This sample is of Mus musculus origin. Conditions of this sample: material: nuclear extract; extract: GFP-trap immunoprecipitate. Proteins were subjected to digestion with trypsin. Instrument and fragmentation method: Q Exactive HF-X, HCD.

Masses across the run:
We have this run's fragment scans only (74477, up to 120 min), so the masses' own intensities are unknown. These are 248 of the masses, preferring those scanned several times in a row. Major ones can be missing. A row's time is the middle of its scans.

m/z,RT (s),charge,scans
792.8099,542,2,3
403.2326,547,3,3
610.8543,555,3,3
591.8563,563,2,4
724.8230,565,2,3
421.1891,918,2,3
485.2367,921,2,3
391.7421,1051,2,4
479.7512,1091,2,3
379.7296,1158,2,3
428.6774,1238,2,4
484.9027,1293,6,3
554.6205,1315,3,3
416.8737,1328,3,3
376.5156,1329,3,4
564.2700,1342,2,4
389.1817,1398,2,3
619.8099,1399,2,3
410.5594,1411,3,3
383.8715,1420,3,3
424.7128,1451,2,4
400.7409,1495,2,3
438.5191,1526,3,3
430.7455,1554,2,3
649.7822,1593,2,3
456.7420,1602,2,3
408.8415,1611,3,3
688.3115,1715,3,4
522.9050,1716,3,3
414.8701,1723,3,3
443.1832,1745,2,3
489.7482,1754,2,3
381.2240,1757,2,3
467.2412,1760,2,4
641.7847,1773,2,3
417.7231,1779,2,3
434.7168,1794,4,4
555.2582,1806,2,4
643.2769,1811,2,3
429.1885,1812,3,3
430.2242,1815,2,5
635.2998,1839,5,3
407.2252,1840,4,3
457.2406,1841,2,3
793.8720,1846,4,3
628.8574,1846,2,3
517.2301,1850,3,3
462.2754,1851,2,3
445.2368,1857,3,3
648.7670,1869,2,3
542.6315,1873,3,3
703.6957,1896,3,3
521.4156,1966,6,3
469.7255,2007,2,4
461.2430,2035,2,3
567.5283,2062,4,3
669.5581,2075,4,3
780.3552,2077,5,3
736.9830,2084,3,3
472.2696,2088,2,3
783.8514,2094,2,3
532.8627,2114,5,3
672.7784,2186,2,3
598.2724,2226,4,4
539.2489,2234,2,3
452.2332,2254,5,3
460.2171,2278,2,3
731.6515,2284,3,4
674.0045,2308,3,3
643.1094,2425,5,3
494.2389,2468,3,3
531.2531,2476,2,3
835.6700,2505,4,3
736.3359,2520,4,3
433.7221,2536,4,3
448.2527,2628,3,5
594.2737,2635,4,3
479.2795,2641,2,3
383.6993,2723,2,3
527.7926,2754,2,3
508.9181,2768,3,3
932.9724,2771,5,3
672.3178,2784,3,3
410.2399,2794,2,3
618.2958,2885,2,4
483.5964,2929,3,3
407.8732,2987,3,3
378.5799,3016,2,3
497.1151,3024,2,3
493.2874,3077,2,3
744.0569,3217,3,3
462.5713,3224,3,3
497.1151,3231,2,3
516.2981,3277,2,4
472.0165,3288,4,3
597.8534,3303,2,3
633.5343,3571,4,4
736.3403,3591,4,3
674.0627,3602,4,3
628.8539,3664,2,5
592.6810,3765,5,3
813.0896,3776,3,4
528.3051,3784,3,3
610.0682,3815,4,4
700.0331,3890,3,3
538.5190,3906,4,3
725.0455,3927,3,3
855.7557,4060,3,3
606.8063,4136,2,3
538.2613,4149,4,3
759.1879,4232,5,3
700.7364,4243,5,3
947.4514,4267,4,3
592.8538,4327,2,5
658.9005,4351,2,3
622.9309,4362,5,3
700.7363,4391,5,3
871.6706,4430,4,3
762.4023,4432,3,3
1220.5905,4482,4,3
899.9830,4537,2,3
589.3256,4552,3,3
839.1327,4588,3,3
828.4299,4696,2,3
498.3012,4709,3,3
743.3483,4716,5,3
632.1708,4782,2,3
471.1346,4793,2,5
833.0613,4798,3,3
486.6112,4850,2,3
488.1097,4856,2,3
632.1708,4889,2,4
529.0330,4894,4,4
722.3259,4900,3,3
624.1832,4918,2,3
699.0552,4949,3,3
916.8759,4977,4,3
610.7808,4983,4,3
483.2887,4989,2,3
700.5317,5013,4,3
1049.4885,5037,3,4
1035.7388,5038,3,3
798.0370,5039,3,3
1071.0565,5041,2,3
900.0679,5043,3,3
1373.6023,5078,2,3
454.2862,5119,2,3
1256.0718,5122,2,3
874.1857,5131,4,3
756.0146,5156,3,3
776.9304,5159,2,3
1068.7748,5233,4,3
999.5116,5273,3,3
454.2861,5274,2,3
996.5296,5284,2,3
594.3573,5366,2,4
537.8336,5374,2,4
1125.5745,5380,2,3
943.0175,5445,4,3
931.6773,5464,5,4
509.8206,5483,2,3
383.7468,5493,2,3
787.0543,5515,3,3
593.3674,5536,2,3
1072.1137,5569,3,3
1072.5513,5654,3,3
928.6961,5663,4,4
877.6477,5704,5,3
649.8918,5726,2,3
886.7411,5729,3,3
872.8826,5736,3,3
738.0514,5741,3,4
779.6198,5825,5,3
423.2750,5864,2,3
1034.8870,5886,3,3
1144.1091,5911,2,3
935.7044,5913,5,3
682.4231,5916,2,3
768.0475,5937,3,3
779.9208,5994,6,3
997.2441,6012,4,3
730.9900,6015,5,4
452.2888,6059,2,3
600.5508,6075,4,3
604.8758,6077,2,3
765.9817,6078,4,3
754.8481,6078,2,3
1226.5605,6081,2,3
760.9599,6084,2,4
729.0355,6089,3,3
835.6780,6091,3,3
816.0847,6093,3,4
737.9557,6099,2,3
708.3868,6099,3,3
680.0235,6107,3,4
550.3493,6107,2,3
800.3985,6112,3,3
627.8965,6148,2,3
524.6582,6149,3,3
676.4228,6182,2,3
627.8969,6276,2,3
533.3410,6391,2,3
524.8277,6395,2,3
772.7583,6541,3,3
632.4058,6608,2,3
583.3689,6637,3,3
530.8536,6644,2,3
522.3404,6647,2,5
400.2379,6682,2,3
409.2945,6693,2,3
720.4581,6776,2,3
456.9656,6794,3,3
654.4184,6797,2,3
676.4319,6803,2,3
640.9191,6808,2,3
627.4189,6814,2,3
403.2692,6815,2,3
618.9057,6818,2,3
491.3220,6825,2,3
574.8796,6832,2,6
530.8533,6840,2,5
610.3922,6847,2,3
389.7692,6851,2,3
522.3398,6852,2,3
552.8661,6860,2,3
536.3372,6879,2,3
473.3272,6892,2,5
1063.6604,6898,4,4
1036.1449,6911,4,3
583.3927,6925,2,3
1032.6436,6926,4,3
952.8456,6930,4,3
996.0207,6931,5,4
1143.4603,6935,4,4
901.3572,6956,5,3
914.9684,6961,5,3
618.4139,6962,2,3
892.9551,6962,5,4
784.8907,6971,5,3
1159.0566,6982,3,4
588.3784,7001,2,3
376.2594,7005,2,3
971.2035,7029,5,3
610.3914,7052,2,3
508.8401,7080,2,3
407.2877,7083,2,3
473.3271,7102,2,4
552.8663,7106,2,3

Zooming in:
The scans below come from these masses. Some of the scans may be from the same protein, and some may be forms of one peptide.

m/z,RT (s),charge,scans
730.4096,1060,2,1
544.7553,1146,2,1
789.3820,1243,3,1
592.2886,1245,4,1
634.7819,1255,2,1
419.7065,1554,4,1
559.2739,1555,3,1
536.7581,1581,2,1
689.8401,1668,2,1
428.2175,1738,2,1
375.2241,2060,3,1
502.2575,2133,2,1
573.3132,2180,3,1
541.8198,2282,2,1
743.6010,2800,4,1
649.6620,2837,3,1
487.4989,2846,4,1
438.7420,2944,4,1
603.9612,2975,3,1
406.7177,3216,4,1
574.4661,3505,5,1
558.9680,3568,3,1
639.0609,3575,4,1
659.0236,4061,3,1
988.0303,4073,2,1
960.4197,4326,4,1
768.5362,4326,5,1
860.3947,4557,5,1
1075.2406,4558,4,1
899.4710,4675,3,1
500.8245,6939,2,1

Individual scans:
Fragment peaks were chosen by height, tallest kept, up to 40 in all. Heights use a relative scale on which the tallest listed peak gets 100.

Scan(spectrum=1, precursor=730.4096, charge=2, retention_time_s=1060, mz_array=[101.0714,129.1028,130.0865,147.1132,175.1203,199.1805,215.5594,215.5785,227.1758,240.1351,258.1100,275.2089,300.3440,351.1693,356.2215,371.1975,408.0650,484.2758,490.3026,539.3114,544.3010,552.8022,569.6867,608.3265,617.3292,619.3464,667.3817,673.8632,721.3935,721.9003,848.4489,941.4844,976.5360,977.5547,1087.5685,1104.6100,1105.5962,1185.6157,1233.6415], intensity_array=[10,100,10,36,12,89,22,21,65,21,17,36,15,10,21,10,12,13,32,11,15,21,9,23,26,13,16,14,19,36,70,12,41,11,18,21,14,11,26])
Interpreted peaks:
101.0714	Q immonium
129.1028	y1-18
130.0865	y1-17
147.1132	y1
199.1805	a2
227.1758	b2
258.1100	int EQ
275.2089	y2
356.2215	b3
484.2758	b4
490.3026	y4
544.3010	y9-17(2+)
552.8022	y9(2+)
608.3265	y10-18(2+)
617.3292	y10(2+)
619.3464	y5
673.8632	y11(2+)
721.3935	prec-18(2+)
721.9003	prec-17(2+)
848.4489	y7
976.5360	y8
1087.5685	y9-17
1104.6100	y9
1185.6157	b10
1233.6415	y10
Best candidate: LLEQKTQESQKK
Confidence: 99%

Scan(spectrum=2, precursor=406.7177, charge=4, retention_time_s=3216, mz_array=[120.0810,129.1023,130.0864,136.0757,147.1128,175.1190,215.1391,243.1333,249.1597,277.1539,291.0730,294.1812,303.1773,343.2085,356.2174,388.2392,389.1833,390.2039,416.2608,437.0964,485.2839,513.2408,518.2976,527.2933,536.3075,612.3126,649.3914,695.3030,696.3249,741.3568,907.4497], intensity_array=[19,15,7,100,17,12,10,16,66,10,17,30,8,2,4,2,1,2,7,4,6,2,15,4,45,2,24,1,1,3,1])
Interpreted peaks:
120.0810	F immonium
175.1190	y1
215.1391	a2
243.1333	b2
303.1773	y2
416.2608	y3
527.2933	y4-17
Best candidate: IEEVFHVEPQLQR
Confidence: 90%

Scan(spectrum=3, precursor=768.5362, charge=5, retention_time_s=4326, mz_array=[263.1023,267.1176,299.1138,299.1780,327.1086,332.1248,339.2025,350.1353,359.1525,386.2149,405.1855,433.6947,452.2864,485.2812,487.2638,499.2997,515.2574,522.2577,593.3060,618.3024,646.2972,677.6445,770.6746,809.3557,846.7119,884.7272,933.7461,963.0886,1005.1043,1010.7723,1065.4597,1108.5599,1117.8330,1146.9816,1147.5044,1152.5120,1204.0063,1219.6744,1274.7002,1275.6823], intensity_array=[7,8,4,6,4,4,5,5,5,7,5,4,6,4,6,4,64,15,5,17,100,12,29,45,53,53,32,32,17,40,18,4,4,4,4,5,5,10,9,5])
Interpreted peaks:
263.1023	int FD
332.1248	int AEM
350.1353	int SFD
386.2149	b4
405.1855	b7(2+)
433.6947	b8(2+)
487.2638	a5
515.2574	b5
522.2577	y8(2+)
593.3060	y5
618.3024	a6
646.2972	b6
677.6445	y15(3+)
809.3557	b7
884.7272	y20(3+)
933.7461	y21(3+)
1010.7723	y24(3+)
1204.0063	y18-17(2+)
Best candidate: RSAAEMYGSSFDLDYDFQRDYYDRMYSYPAR
Confidence: 90%

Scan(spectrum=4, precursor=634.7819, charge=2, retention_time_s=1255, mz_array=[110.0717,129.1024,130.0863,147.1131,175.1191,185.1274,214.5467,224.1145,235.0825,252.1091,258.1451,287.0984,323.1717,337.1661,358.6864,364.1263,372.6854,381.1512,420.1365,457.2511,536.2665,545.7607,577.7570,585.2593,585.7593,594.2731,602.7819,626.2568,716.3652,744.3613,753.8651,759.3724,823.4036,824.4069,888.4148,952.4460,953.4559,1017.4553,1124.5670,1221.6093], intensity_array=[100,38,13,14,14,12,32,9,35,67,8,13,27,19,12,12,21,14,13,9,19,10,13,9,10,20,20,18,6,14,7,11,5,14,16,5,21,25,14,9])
Interpreted peaks:
110.0717	H immonium
185.1274	y1
224.1145	a2
235.0825	b2-17
252.1091	b2
364.1263	b3-17
381.1512	b3
545.7607	y9-64(2+)
577.7570	y9(2+)
602.7819	prec-64(2+)
759.3724	y6
888.4148	y7
953.4559	y8-64
1017.4553	y8
Best candidate: NHEEEM(+15.99)NALR(+10.01)
Confidence: 99%

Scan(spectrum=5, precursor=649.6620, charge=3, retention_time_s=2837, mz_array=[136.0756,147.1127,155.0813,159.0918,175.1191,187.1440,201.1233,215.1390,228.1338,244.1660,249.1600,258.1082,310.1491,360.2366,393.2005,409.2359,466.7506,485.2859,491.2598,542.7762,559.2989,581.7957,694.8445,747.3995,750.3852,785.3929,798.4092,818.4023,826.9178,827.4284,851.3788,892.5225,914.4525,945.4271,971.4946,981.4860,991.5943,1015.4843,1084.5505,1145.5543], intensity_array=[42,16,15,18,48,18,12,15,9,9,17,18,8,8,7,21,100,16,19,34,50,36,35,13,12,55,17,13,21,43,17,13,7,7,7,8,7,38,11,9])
Interpreted peaks:
136.0756	Y immonium
159.0918	W immonium
175.1191	y1
249.1600	a2
393.2005	y6(2+)
409.2359	b6(2+)
466.7506	b7(2+)
559.2989	y4
581.7957	b9(2+)
694.8445	b11(2+)
785.3929	y6
826.9178	y13-18(2+)
1015.4843	y8
1145.5543	b9-17
Best candidate: YLLRRDDTEPEPWTR
Confidence: 90%

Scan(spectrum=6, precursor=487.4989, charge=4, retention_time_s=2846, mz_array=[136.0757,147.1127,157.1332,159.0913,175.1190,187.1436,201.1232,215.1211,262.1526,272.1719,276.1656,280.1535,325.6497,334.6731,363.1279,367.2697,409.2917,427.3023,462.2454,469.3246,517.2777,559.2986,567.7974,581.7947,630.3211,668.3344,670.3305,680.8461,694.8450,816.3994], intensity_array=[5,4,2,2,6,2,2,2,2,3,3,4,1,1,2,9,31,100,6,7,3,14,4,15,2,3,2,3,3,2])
Same neutral mass as scan 5, in a different charge state and at about the same time. Recurring here: scan 5's b9(2+), b11(2+), y1 and y4.
Interpreted peaks:
136.0757	Y immonium
159.0913	W immonium
175.1190	y1
276.1656	y2
280.1535	y4(2+)
462.2454	y3
517.2777	b8(2+)
559.2986	y4
581.7947	b9(2+)
630.3211	b10(2+)
670.3305	y5-18
694.8450	b11(2+)
Best candidate: YLLRRDDTEPEPWTR
Confidence: 99%

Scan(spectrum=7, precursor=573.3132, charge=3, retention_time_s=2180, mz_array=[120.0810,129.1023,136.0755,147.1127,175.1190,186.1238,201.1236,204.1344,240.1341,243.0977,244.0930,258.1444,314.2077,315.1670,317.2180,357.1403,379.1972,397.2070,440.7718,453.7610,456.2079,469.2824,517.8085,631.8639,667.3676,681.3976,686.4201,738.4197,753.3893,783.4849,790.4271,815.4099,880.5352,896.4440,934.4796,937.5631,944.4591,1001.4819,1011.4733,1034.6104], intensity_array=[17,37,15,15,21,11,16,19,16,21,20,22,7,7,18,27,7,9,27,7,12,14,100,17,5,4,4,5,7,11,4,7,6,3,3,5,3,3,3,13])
Interpreted peaks:
129.1023	y1-18
147.1127	y1
243.0977	b2
244.0930	int EN
357.1403	b3
440.7718	y8(2+)
456.2079	b4
469.2824	y9(2+)
517.8085	y10(2+)
631.8639	y12(2+)
681.3976	y13(2+)
738.4197	y14(2+)
783.4849	y7
880.5352	y8
937.5631	y9
1034.6104	y10
Best candidate: (+42.01)-AENVVEPGPPSAKRPK
Confidence: 99%

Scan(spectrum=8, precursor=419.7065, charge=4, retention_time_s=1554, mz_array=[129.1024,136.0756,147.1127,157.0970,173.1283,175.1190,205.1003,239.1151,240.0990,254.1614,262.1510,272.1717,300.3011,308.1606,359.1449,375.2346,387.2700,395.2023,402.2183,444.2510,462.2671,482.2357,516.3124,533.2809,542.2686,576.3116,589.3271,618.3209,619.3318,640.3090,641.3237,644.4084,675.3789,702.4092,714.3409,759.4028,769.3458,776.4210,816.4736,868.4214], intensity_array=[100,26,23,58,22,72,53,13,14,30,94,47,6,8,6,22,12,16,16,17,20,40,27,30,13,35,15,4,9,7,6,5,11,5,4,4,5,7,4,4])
Interpreted peaks:
175.1190	y1
205.1003	a2
262.1510	y2
375.2346	y3
462.2671	y4
576.3116	y5
675.3789	y6
759.4028	y7-17
776.4210	y7
Best candidate: TMDGKETHTVNSLSR
Confidence: 99%

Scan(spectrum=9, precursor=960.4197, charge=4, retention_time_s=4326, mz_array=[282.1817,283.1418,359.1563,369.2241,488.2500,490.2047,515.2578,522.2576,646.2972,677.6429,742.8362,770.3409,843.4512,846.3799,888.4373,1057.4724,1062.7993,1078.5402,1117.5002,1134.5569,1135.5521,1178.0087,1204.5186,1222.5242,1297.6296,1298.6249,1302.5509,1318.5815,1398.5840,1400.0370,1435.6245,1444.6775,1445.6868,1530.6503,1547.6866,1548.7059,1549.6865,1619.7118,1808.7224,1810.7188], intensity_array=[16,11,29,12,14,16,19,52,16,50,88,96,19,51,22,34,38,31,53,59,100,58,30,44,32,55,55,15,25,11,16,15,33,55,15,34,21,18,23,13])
Same neutral mass as scan 3, at another charge and at about the same time. Shared peaks include scan 3's b5, b6, y8(2+) and y15(3+).
Interpreted peaks:
359.1563	int SAAE
515.2578	b5
522.2576	y8(2+)
646.2972	b6
677.6429	y15(3+)
742.8362	y11(2+)
770.3409	y17(3+)
846.3799	y19(3+)
1178.0087	b20(2+)
1302.5509	b12
1398.5840	b23(2+)
1530.6503	b14
1808.7224	b16
Best candidate: RSAAEMYGSSFDLDYDFQRDYYDRMYSYPAR
Confidence: 60%

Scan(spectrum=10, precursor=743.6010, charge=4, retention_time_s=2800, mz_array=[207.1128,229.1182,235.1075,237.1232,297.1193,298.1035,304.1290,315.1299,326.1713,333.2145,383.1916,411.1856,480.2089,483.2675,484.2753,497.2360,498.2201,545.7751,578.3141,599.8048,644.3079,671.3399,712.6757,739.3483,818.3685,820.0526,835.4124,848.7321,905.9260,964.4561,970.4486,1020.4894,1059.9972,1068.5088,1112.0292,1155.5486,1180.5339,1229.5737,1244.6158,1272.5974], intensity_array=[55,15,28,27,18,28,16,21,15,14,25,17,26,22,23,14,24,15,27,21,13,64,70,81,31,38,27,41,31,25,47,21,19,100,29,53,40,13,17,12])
Interpreted peaks:
207.1128	int SF-28
229.1182	int DL
235.1075	int SF
297.1193	b3-18
298.1035	b3-17
315.1299	b3
326.1713	int PVE
333.2145	y3
411.1856	b4-17
497.2360	b5-18
498.2201	b5-17
578.3141	y6
644.3079	b6-18
712.6757	y19(3+)
739.3483	prec-17(4+)
818.3685	b8-18
835.4124	y8
848.7321	y23(3+)
905.9260	y16(2+)
964.4561	y9
970.4486	y17(2+)
1059.9972	b19-18(2+)
1068.5088	y19(2+)
1112.0292	y20(2+)
1155.5486	y21(2+)
1180.5339	y11
1272.5974	y23(2+)
Best candidate: QADLSFSSPVEMKNEKSEEEQSSASVK
Confidence: 90%

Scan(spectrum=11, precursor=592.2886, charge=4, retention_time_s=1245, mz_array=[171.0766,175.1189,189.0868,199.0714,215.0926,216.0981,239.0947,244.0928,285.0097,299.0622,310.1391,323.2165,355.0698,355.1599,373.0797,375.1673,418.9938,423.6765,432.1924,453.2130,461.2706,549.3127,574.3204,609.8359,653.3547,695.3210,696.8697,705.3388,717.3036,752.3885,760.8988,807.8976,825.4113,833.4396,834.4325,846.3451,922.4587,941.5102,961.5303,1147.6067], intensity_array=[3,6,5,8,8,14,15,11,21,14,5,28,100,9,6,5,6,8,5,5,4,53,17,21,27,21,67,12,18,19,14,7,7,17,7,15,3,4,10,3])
Interpreted peaks:
216.0981	a2
244.0928	b2
355.1599	b3-17
423.6765	b7(2+)
461.2706	y4
574.3204	y10(2+)
609.8359	y11(2+)
653.3547	y12(2+)
696.8697	y13(2+)
705.3388	y6
717.3036	b6
752.3885	y14-17(2+)
760.8988	y14(2+)
825.4113	y15(2+)
833.4396	y7
846.3451	b7
961.5303	y8
Best candidate: NEKSEEEQSSASVKKDETNVK
Confidence: 99%

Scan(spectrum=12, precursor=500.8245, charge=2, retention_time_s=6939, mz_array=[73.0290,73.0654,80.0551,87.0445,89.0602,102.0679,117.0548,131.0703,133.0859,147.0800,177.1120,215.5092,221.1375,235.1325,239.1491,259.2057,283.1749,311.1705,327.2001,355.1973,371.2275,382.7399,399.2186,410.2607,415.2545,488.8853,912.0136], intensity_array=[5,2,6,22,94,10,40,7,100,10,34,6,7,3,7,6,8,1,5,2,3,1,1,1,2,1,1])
Interpreted peaks: none made
Best candidate: no peptide assigned

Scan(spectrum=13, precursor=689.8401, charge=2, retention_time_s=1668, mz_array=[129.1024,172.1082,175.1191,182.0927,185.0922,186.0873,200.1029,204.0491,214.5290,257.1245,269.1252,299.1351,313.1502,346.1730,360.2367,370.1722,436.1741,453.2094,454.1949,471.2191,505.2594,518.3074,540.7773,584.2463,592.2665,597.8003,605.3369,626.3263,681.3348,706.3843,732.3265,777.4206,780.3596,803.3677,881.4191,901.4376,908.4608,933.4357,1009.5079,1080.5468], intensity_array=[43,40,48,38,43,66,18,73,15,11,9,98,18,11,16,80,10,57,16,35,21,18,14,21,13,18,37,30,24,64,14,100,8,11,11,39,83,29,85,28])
Interpreted peaks:
129.1024	y1-18
185.0922	b2
186.0873	int AN
257.1245	int ANA
299.1351	b3
370.1722	b4
453.2094	b5-18
454.1949	b5-17
471.2191	b5
505.2594	y10(2+)
518.3074	y5
540.7773	y11(2+)
584.2463	b6-18
597.8003	y12(2+)
605.3369	y6
706.3843	y7
777.4206	y8
908.4608	y9
1009.5079	y10
1080.5468	y11
Best candidate: (+42.01)-AANATMATSGSARK
Confidence: 99%

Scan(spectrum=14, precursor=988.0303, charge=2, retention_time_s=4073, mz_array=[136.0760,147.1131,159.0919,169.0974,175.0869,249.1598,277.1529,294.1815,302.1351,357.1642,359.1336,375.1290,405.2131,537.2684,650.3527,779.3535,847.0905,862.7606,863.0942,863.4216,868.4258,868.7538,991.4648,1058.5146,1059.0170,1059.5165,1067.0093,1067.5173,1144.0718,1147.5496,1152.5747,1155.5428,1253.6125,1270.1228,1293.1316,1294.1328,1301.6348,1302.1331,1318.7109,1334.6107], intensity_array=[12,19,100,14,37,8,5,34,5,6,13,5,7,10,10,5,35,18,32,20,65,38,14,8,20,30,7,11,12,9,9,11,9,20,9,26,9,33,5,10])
Interpreted peaks:
147.1131	y1
302.1351	b3
1318.7109	y11
Best candidate: VDSLLESLEKIEKEQSK
Confidence: 60%

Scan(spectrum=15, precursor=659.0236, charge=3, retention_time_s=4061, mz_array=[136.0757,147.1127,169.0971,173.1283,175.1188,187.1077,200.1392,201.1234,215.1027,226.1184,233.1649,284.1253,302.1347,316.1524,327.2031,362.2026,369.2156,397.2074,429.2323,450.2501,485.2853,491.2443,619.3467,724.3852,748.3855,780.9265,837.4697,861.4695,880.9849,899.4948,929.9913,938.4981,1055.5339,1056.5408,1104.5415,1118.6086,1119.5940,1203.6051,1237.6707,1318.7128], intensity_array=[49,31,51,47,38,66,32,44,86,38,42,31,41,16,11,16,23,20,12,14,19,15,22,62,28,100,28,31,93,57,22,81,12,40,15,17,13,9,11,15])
Interpreted peaks:
147.1127	y1
173.1283	int SL-28
187.1077	a2
201.1234	int SL
215.1027	b2
284.1253	b3-18
302.1347	b3
316.1524	int DSL
362.2026	y3
397.2074	b4-18
429.2323	int DSLL
491.2443	y4
619.3467	y5
724.3852	y12(2+)
748.3855	y6
780.9265	y13(2+)
837.4697	y14(2+)
861.4695	y7
880.9849	y15(2+)
929.9913	y16-17(2+)
938.4981	y16(2+)
1118.6086	y9
1318.7128	y11
Best candidate: VDSLLESLEKIEKEQSK
Confidence: 99%

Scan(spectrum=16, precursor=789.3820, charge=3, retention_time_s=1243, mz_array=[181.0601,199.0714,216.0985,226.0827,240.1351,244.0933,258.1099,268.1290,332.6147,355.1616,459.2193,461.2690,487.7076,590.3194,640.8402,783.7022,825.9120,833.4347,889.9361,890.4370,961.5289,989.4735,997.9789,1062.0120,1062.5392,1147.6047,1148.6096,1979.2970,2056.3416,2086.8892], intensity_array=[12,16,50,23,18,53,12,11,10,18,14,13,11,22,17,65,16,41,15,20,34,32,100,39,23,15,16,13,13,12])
Same neutral mass as scan 11, at another charge and at about the same time. Recurring here: that scan's b2, y4, y7 and y8.
Interpreted peaks:
216.0985	a2
226.0827	b2-18
244.0933	b2
258.1099	int EQ
355.1616	b3-17
459.2193	b4
461.2690	y4
487.7076	b8(2+)
590.3194	y5
783.7022	prec-17(3+)
833.4347	y7
889.9361	y16(2+)
890.4370	y16(2+) M+1
961.5289	y8
989.4735	y18-17(2+)
997.9789	y18(2+)
1062.0120	y19(2+)
Best candidate: NEKSEEEQSSASVKKDETNVK
Confidence: 90%

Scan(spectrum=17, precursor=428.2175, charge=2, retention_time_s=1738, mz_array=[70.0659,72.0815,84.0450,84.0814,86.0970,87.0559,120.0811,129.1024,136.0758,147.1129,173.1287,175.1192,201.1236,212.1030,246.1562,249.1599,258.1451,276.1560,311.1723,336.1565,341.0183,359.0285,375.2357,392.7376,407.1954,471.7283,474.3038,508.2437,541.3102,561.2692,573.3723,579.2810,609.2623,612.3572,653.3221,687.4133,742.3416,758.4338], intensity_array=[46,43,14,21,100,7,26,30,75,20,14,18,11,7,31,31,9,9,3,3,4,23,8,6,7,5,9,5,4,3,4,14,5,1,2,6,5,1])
Interpreted peaks:
84.0450	E-18 immonium
84.0814	K-17 immonium
86.0970	L/I immonium
129.1024	y1-18
136.0758	Y immonium
147.1129	y1
249.1599	a2
258.1451	y2-18
276.1560	y2
336.1565	int YAT
407.1954	y3
508.2437	y4
561.2692	y5-18
579.2810	y5
742.3416	y6
Best candidate: LYATMEK
Confidence: 99%

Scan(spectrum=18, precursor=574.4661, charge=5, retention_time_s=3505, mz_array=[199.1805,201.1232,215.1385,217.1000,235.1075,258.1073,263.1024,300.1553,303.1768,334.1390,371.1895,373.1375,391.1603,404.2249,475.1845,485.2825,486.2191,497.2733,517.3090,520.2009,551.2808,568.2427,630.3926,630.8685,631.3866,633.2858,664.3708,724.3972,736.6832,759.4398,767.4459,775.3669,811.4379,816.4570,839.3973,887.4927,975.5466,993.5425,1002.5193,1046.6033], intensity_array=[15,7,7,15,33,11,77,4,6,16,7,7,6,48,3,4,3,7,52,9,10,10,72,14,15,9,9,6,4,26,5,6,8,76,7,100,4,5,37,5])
Interpreted peaks:
497.2733	y9(2+)
630.3926	y6
736.6832	y18(3+)
767.4459	y7
775.3669	y13(2+)
839.3973	y14(2+)
975.5466	y9-18
993.5425	y9
Best candidate: TSEDDIMYHVKYDDYPEHGVDIVK
Confidence: 90%
Probably co-isolated: FDAGELITQR (2+), giving b2 263.1024, y2 303.1768, b3 334.1390, b4 391.1603, y3 404.2249, y4 517.3090, y6 759.4398, y7 816.4570

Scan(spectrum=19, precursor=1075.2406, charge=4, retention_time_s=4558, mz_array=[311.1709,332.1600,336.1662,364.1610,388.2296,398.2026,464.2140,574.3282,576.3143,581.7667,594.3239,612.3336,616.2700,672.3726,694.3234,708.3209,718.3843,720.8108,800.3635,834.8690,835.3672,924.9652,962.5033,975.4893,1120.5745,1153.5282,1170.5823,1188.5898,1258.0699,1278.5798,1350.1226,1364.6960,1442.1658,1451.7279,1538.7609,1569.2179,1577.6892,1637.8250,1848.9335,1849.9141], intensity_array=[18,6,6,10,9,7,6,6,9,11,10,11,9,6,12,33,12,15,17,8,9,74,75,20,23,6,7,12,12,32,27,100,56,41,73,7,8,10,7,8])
Interpreted peaks:
364.1610	int PEH
581.7667	y8(2+)
616.2700	y4
708.3209	b13(2+)
720.8108	y10(2+)
800.3635	b15(2+)
834.8690	y12(2+)
835.3672	y12(2+) M+1
1258.0699	y20(2+)
1278.5798	b12
1350.1226	y22(2+)
1442.1658	y24(2+)
Best candidate: RSAAEMYGSVPEHPSPSPLLSSSFDLDYDFQRDYYDR
Confidence: 60%

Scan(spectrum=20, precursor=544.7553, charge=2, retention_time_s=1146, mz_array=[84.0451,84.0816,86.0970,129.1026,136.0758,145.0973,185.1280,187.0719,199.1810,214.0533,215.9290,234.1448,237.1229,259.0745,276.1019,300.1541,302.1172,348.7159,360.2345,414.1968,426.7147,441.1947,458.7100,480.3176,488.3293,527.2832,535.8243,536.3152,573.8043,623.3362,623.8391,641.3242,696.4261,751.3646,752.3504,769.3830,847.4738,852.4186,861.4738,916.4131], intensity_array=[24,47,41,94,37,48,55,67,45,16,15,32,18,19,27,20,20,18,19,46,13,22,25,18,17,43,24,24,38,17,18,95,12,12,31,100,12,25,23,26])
Interpreted peaks:
84.0451	Q-17 immonium
86.0970	L/I immonium
145.0973	a2
185.1280	y1
276.1019	int M(+15.99)Q
300.1541	y2
302.1172	b3-18
414.1968	y3
426.7147	y7-64(2+)
458.7100	y7(2+)
527.2832	y4
641.3242	y5
751.3646	y6-18
752.3504	y6-17
769.3830	y6
852.4186	y7-64
916.4131	y7
Best candidate: ATM(+15.99)QNLNDR(+10.01)
Confidence: 99%

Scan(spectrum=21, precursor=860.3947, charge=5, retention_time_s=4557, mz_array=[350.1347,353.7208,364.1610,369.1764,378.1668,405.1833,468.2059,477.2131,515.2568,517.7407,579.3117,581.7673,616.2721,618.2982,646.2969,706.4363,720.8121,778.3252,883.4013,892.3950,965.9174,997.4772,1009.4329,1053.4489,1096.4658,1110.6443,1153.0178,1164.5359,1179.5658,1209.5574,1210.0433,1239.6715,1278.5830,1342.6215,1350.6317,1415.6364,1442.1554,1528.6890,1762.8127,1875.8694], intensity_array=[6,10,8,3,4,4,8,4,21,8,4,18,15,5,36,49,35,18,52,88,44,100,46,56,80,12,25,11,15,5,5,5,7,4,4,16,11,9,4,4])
Interpreted peaks:
350.1347	int SFD
364.1610	int PEH
369.1764	int PSPS
405.1833	b7(2+)
468.2059	b9-18(2+)
477.2131	b9(2+)
515.2568	b5
517.7407	b10-18(2+)
579.3117	int PSPSPL
581.7673	y8(2+)
616.2721	y4
618.2982	a6
646.2969	b6
720.8121	y10(2+)
778.3252	y11(2+)
883.4013	b17-18(2+)
892.3950	b17(2+)
965.9174	y14(2+)
997.4772	b19(2+)
1009.4329	y15(2+)
1096.4658	y17(2+)
1153.0178	y18(2+)
1209.5574	y19(2+)
1278.5830	b12
1415.6364	b13
1442.1554	y24(2+)
Best candidate: RSAAEMYGSVPEHPSPSPLLSSSFDLDYDFQRDYYDR
Confidence: 90%

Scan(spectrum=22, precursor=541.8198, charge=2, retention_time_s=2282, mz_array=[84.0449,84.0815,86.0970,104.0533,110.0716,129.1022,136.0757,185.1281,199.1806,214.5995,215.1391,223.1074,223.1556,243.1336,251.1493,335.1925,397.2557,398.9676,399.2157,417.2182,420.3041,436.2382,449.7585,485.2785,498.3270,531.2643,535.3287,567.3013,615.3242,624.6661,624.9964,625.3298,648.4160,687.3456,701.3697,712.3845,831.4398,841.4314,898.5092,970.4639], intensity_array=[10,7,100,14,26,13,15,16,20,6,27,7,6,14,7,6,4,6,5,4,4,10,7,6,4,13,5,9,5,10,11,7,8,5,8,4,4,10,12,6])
Interpreted peaks:
86.0970	L/I immonium
136.0757	Y immonium
185.1281	b2
420.3041	y3
449.7585	b8(2+)
485.2785	y8(2+)
535.3287	y4
648.4160	y5
898.5092	b8
Best candidate: LASYLDK(+8.01)VR(+10.01)
Confidence: 99%

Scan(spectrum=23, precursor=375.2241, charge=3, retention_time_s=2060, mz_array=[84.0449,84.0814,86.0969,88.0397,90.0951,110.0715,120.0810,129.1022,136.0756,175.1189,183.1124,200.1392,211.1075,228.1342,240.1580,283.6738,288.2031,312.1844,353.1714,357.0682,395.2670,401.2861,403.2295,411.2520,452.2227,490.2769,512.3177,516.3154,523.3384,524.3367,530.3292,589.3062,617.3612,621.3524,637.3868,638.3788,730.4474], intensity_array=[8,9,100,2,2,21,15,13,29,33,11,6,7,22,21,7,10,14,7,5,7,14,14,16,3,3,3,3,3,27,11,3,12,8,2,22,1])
Interpreted peaks:
84.0449	E-18 immonium
84.0814	K-17 immonium
86.0969	L/I immonium
110.0715	H immonium
175.1189	y1
288.2031	y2
401.2861	y3
490.2769	b4-17
512.3177	y4-18
530.3292	y4
617.3612	y5
730.4474	y6
Best candidate: HKQLSELLR
Confidence: 99%

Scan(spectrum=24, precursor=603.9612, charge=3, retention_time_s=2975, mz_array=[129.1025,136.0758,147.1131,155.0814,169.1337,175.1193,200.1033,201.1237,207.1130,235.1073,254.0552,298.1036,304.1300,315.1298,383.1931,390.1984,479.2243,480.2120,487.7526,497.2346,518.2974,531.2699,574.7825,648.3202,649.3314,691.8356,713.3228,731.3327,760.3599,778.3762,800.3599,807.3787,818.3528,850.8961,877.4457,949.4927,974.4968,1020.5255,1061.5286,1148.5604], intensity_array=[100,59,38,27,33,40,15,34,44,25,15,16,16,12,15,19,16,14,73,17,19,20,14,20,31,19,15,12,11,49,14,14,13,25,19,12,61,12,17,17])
Compared with scan 10, this peptide measures about 1161.51 Da lighter. The peaks in common include that scan's b3. Shifted by that mass, divided by the ion's charge: scan 10's y19(2+) to 487.7526 (y8(2+) here), y20(2+) to 531.2699 (y9(2+) here), y21(2+) to 574.7825 (y10(2+) here), y23(2+) to 691.8356 (y12(2+) here).
Interpreted peaks:
129.1025	y1-18
147.1131	y1
200.1033	b2
201.1237	int LS
207.1130	int SF-28
235.1073	int SF
298.1036	b3-17
315.1298	b3
390.1984	y3
487.7526	y8(2+)
497.2346	b5-18
518.2974	y4
531.2699	y9(2+)
574.7825	y10(2+)
648.3202	y11(2+)
649.3314	y5
691.8356	y12(2+)
731.3327	b7-18
760.3599	y6-18
778.3762	y6
877.4457	y7
974.4968	y8
1061.5286	y9
1148.5604	y10
Best candidate: QADLSFSSPVEMKNEK
Confidence: 99%

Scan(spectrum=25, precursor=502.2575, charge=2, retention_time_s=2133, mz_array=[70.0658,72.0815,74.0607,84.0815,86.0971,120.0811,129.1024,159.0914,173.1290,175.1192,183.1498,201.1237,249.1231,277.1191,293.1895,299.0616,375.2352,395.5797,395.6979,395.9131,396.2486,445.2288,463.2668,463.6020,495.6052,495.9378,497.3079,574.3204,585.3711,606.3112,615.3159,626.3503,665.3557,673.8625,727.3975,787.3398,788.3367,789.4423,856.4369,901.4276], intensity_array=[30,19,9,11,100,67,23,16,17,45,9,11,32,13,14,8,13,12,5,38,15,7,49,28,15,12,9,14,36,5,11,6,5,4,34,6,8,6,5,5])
Interpreted peaks:
74.0607	T immonium
86.0971	L/I immonium
120.0811	F immonium
249.1231	a2
277.1191	b2
497.3079	y4
626.3503	y5
727.3975	y6
856.4369	y7
Best candidate: FETEQALR(+10.01)
Confidence: 75%

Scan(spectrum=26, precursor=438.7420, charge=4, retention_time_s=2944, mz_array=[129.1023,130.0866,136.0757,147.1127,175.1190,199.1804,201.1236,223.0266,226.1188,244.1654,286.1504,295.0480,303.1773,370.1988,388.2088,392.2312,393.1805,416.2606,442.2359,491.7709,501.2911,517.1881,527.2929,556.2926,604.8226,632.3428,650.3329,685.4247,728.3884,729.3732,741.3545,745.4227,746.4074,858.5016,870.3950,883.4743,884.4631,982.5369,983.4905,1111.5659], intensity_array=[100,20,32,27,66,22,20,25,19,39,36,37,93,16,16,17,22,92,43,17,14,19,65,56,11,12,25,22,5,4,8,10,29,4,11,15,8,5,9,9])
Against scan 2, this peptide measures about 128.10 Da heavier. Shared peaks include that scan's y1, y2 and y3.
Interpreted peaks:
175.1190	y1
226.1188	int PQ
286.1504	y2-17
303.1773	y2
416.2606	y3
442.2359	b7(2+)
491.7709	b8(2+)
527.2929	y4-17
556.2926	b9(2+)
604.8226	b10(2+)
728.3884	b6-18
729.3732	b6-17
746.4074	b6
883.4743	b7
982.5369	b8
1111.5659	b9
Best candidate: KIEEVFHVEPQLQR
Confidence: 99%

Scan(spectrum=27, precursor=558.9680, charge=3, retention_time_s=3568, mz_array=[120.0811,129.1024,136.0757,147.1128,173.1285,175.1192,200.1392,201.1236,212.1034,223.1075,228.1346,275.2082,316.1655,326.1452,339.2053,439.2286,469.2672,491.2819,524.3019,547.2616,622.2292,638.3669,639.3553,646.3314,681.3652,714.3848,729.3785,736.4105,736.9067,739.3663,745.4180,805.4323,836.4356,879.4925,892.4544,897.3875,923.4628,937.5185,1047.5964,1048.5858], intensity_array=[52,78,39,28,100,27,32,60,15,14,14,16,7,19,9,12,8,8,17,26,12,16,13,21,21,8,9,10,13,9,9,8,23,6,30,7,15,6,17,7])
Interpreted peaks:
120.0811	F immonium
129.1024	y1-18
147.1128	y1
173.1285	a2
201.1236	b2
275.2082	y2
316.1655	int PFA
326.1452	int PNN
439.2286	int LPNN
729.3785	y13-17(2+)
836.4356	y7
923.4628	y8
Best candidate: TVLPNNLSPFAMDKK
Confidence: 99%

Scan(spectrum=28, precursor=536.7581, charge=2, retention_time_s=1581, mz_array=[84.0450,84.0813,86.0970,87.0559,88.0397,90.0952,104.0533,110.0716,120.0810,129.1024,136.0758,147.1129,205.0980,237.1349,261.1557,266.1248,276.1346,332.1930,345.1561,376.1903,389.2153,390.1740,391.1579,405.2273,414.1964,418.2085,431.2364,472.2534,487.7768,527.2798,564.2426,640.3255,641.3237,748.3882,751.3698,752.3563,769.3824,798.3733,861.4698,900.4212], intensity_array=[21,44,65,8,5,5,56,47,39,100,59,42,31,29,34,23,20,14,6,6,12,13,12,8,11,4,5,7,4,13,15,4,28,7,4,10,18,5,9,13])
Compared with scan 20, the neutral mass is about 15.99 Da lighter. The peaks in common include scan 20's y3, y4, y5 and y6. Shifted by that mass: scan 20's y7 to 900.4212.
Interpreted peaks:
84.0450	Q-17 immonium
86.0970	L/I immonium
87.0559	N immonium
88.0397	D immonium
104.0533	M immonium
276.1346	a3
376.1903	y6-18(2+)
414.1964	y3
527.2798	y4
641.3237	y5
751.3698	y6-18
752.3563	y6-17
769.3824	y6
900.4212	y7
Best candidate: ATMQNLNDR(+10.01)
Confidence: 99%

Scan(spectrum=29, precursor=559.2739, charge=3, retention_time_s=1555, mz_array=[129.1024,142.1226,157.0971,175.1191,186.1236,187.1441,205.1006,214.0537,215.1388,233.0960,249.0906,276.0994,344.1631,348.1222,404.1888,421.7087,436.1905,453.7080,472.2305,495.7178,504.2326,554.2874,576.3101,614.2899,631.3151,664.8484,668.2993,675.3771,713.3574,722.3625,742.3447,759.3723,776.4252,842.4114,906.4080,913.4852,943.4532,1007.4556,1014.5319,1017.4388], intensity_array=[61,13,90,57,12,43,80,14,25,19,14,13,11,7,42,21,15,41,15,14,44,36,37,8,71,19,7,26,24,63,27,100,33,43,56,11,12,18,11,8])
The same neutral mass as scan 8, in a different charge state and at about the same time. The peaks in common include scan 8's y1, y5, y6 and y7.
Interpreted peaks:
175.1191	y1
205.1006	a2
233.0960	b2
348.1222	b3
576.3101	y5
664.8484	y12(2+)
675.3771	y6
713.3574	y13-18(2+)
722.3625	y13(2+)
742.3447	b14-18(2+)
776.4252	y7
913.4852	y8
1014.5319	y9
Best candidate: TMDGKETHTVNSLSR
Confidence: 99%

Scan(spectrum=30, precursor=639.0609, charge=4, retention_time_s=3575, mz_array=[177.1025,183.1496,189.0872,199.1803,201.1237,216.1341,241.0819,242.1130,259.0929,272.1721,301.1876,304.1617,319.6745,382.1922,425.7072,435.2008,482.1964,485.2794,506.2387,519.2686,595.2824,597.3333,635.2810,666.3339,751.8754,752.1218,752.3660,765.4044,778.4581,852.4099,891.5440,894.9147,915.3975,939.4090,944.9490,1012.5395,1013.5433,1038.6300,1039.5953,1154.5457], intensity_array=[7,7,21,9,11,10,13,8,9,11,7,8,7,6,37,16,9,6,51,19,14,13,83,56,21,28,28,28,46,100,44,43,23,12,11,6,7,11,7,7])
Interpreted peaks:
216.1341	int SK
304.1617	y2
382.1922	y6(2+)
425.7072	y7(2+)
435.2008	y3
506.2387	y4
519.2686	b5
635.2810	y5
666.3339	b6
765.4044	b7
852.4099	b14(2+)
894.9147	y14(2+)
Best candidate: SRGFAFVYFERIDDSKEAMER
Confidence: 90%

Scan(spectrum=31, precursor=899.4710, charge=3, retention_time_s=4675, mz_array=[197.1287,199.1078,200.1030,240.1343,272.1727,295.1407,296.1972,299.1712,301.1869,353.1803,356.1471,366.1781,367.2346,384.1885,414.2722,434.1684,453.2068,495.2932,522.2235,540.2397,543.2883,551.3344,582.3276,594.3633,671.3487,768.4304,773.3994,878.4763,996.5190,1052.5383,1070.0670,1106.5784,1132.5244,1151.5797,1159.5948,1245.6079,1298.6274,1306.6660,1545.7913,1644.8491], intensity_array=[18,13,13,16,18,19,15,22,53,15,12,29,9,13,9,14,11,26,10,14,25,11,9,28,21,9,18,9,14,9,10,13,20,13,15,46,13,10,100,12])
Interpreted peaks:
197.1287	int PV
199.1078	int PT
200.1030	int AQ
240.1343	int PAA
295.1407	b4-18
296.1972	int PVV
299.1712	int VAQ
301.1869	y3
366.1781	b5-18
367.2346	int PVVA
384.1885	b5
414.2722	y4
453.2068	b6-18
495.2932	int PVVAQ
540.2397	b7-18
551.3344	y5
594.3633	int PVVAQV
773.3994	y14(2+)
1052.5383	b12
1070.0670	y20(2+)
1159.5948	y10
1306.6660	y11
1545.7913	y14
1644.8491	y15
Best candidate: GGPTASSPVVAQVPAAFYMQSVHLPGK
Confidence: 90%

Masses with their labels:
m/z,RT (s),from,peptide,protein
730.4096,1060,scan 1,LLEQKTQESQKK,Znf207
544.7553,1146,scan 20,ATM(+15.99)QNLNDR(+10.01),"Krt17 (or a close relative), a contaminant"
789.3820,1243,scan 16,NEKSEEEQSSASVKKDETNVK,Hnrnpc
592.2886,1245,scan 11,NEKSEEEQSSASVKKDETNVK,Hnrnpc
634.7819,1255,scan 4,NHEEEM(+15.99)NALR(+10.01),"Krt17 (or a close relative), a contaminant"
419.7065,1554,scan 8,TMDGKETHTVNSLSR,Uhrf1
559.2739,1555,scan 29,TMDGKETHTVNSLSR,Uhrf1
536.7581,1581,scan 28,ATMQNLNDR(+10.01),"Krt17 (or a close relative), a contaminant"
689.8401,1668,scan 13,(+42.01)-AANATMATSGSARK,Eif4a3
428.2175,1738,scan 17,LYATMEK,Ep300 (or a close relative)
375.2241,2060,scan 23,HKQLSELLR,Ep300 (or a close relative)
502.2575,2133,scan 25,FETEQALR(+10.01) (uncertain),"Krt17 (or a close relative), a contaminant, if the peptide is right"
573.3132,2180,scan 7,(+42.01)-AENVVEPGPPSAKRPK,Ep300
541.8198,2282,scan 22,LASYLDK(+8.01)VR(+10.01),"Krt17 (or a close relative), a contaminant"
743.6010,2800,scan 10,QADLSFSSPVEMKNEKSEEEQSSASVK,Hnrnpc
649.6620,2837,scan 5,YLLRRDDTEPEPWTR,Uhrf1
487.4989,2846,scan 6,YLLRRDDTEPEPWTR,Uhrf1
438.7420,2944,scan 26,KIEEVFHVEPQLQR,Uhrf1
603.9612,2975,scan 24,QADLSFSSPVEMKNEK,Hnrnpc
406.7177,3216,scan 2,IEEVFHVEPQLQR,Uhrf1
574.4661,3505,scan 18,TSEDDIMYHVKYDDYPEHGVDIVK,Uhrf1
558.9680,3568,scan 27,TVLPNNLSPFAMDKK,Ep300
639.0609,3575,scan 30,SRGFAFVYFERIDDSKEAMER,Tra2a
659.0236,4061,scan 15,VDSLLESLEKIEKEQSK,Hnrnpc
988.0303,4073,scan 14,VDSLLESLEKIEKEQSK (uncertain),"Hnrnpc, if the peptide is right"
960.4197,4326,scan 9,RSAAEMYGSSFDLDYDFQRDYYDRMYSYPAR (uncertain),"a variant or close relative of Hnrnpc, if the peptide is right"
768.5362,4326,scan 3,RSAAEMYGSSFDLDYDFQRDYYDRMYSYPAR,a variant or close relative of Hnrnpc
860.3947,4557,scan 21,RSAAEMYGSVPEHPSPSPLLSSSFDLDYDFQRDYYDR,Hnrnpc
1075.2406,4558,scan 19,RSAAEMYGSVPEHPSPSPLLSSSFDLDYDFQRDYYDR (uncertain),"Hnrnpc, if the peptide is right"
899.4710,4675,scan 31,GGPTASSPVVAQVPAAFYMQSVHLPGK,Phc1
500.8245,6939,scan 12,unassigned,-

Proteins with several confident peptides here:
- Scans 2, 5, 6, 8, 18, 26 and 29: 5 peptides of E3 ubiquitin-protein ligase UHRF1 (Uhrf1, Q8VDF2). These scans cover residues 7-21, 31-44, 173-196 and 582-596 of its 782 residues.
- Scans 3, 10, 11, 15, 16, 21 and 24: 6 peptides of Heterogeneous nuclear ribonucleoproteins C1/C2 (Hnrnpc, Q9Z204) or of its close relatives. Scans 9, 14 and 19 may belong here too.
- Scans 4, 20, 22 and 28: 3 peptides of Keratin, type I cytoskeletal 17 (Krt17, Q9QWL7), a common contaminant. These scans cover residues 86-103 and 221-230 of its 433 residues. Each could also come from a close relative. Scan 25 may belong here too.
- Scans 7, 17, 23 and 27: 4 peptides of Histone acetyltransferase p300 (Ep300, B2RWS6). These scans cover residues 2-17, 78-86, 279-293 and 1583-1589 of its 2412 residues. 2 of the peptides could also come from a close relative.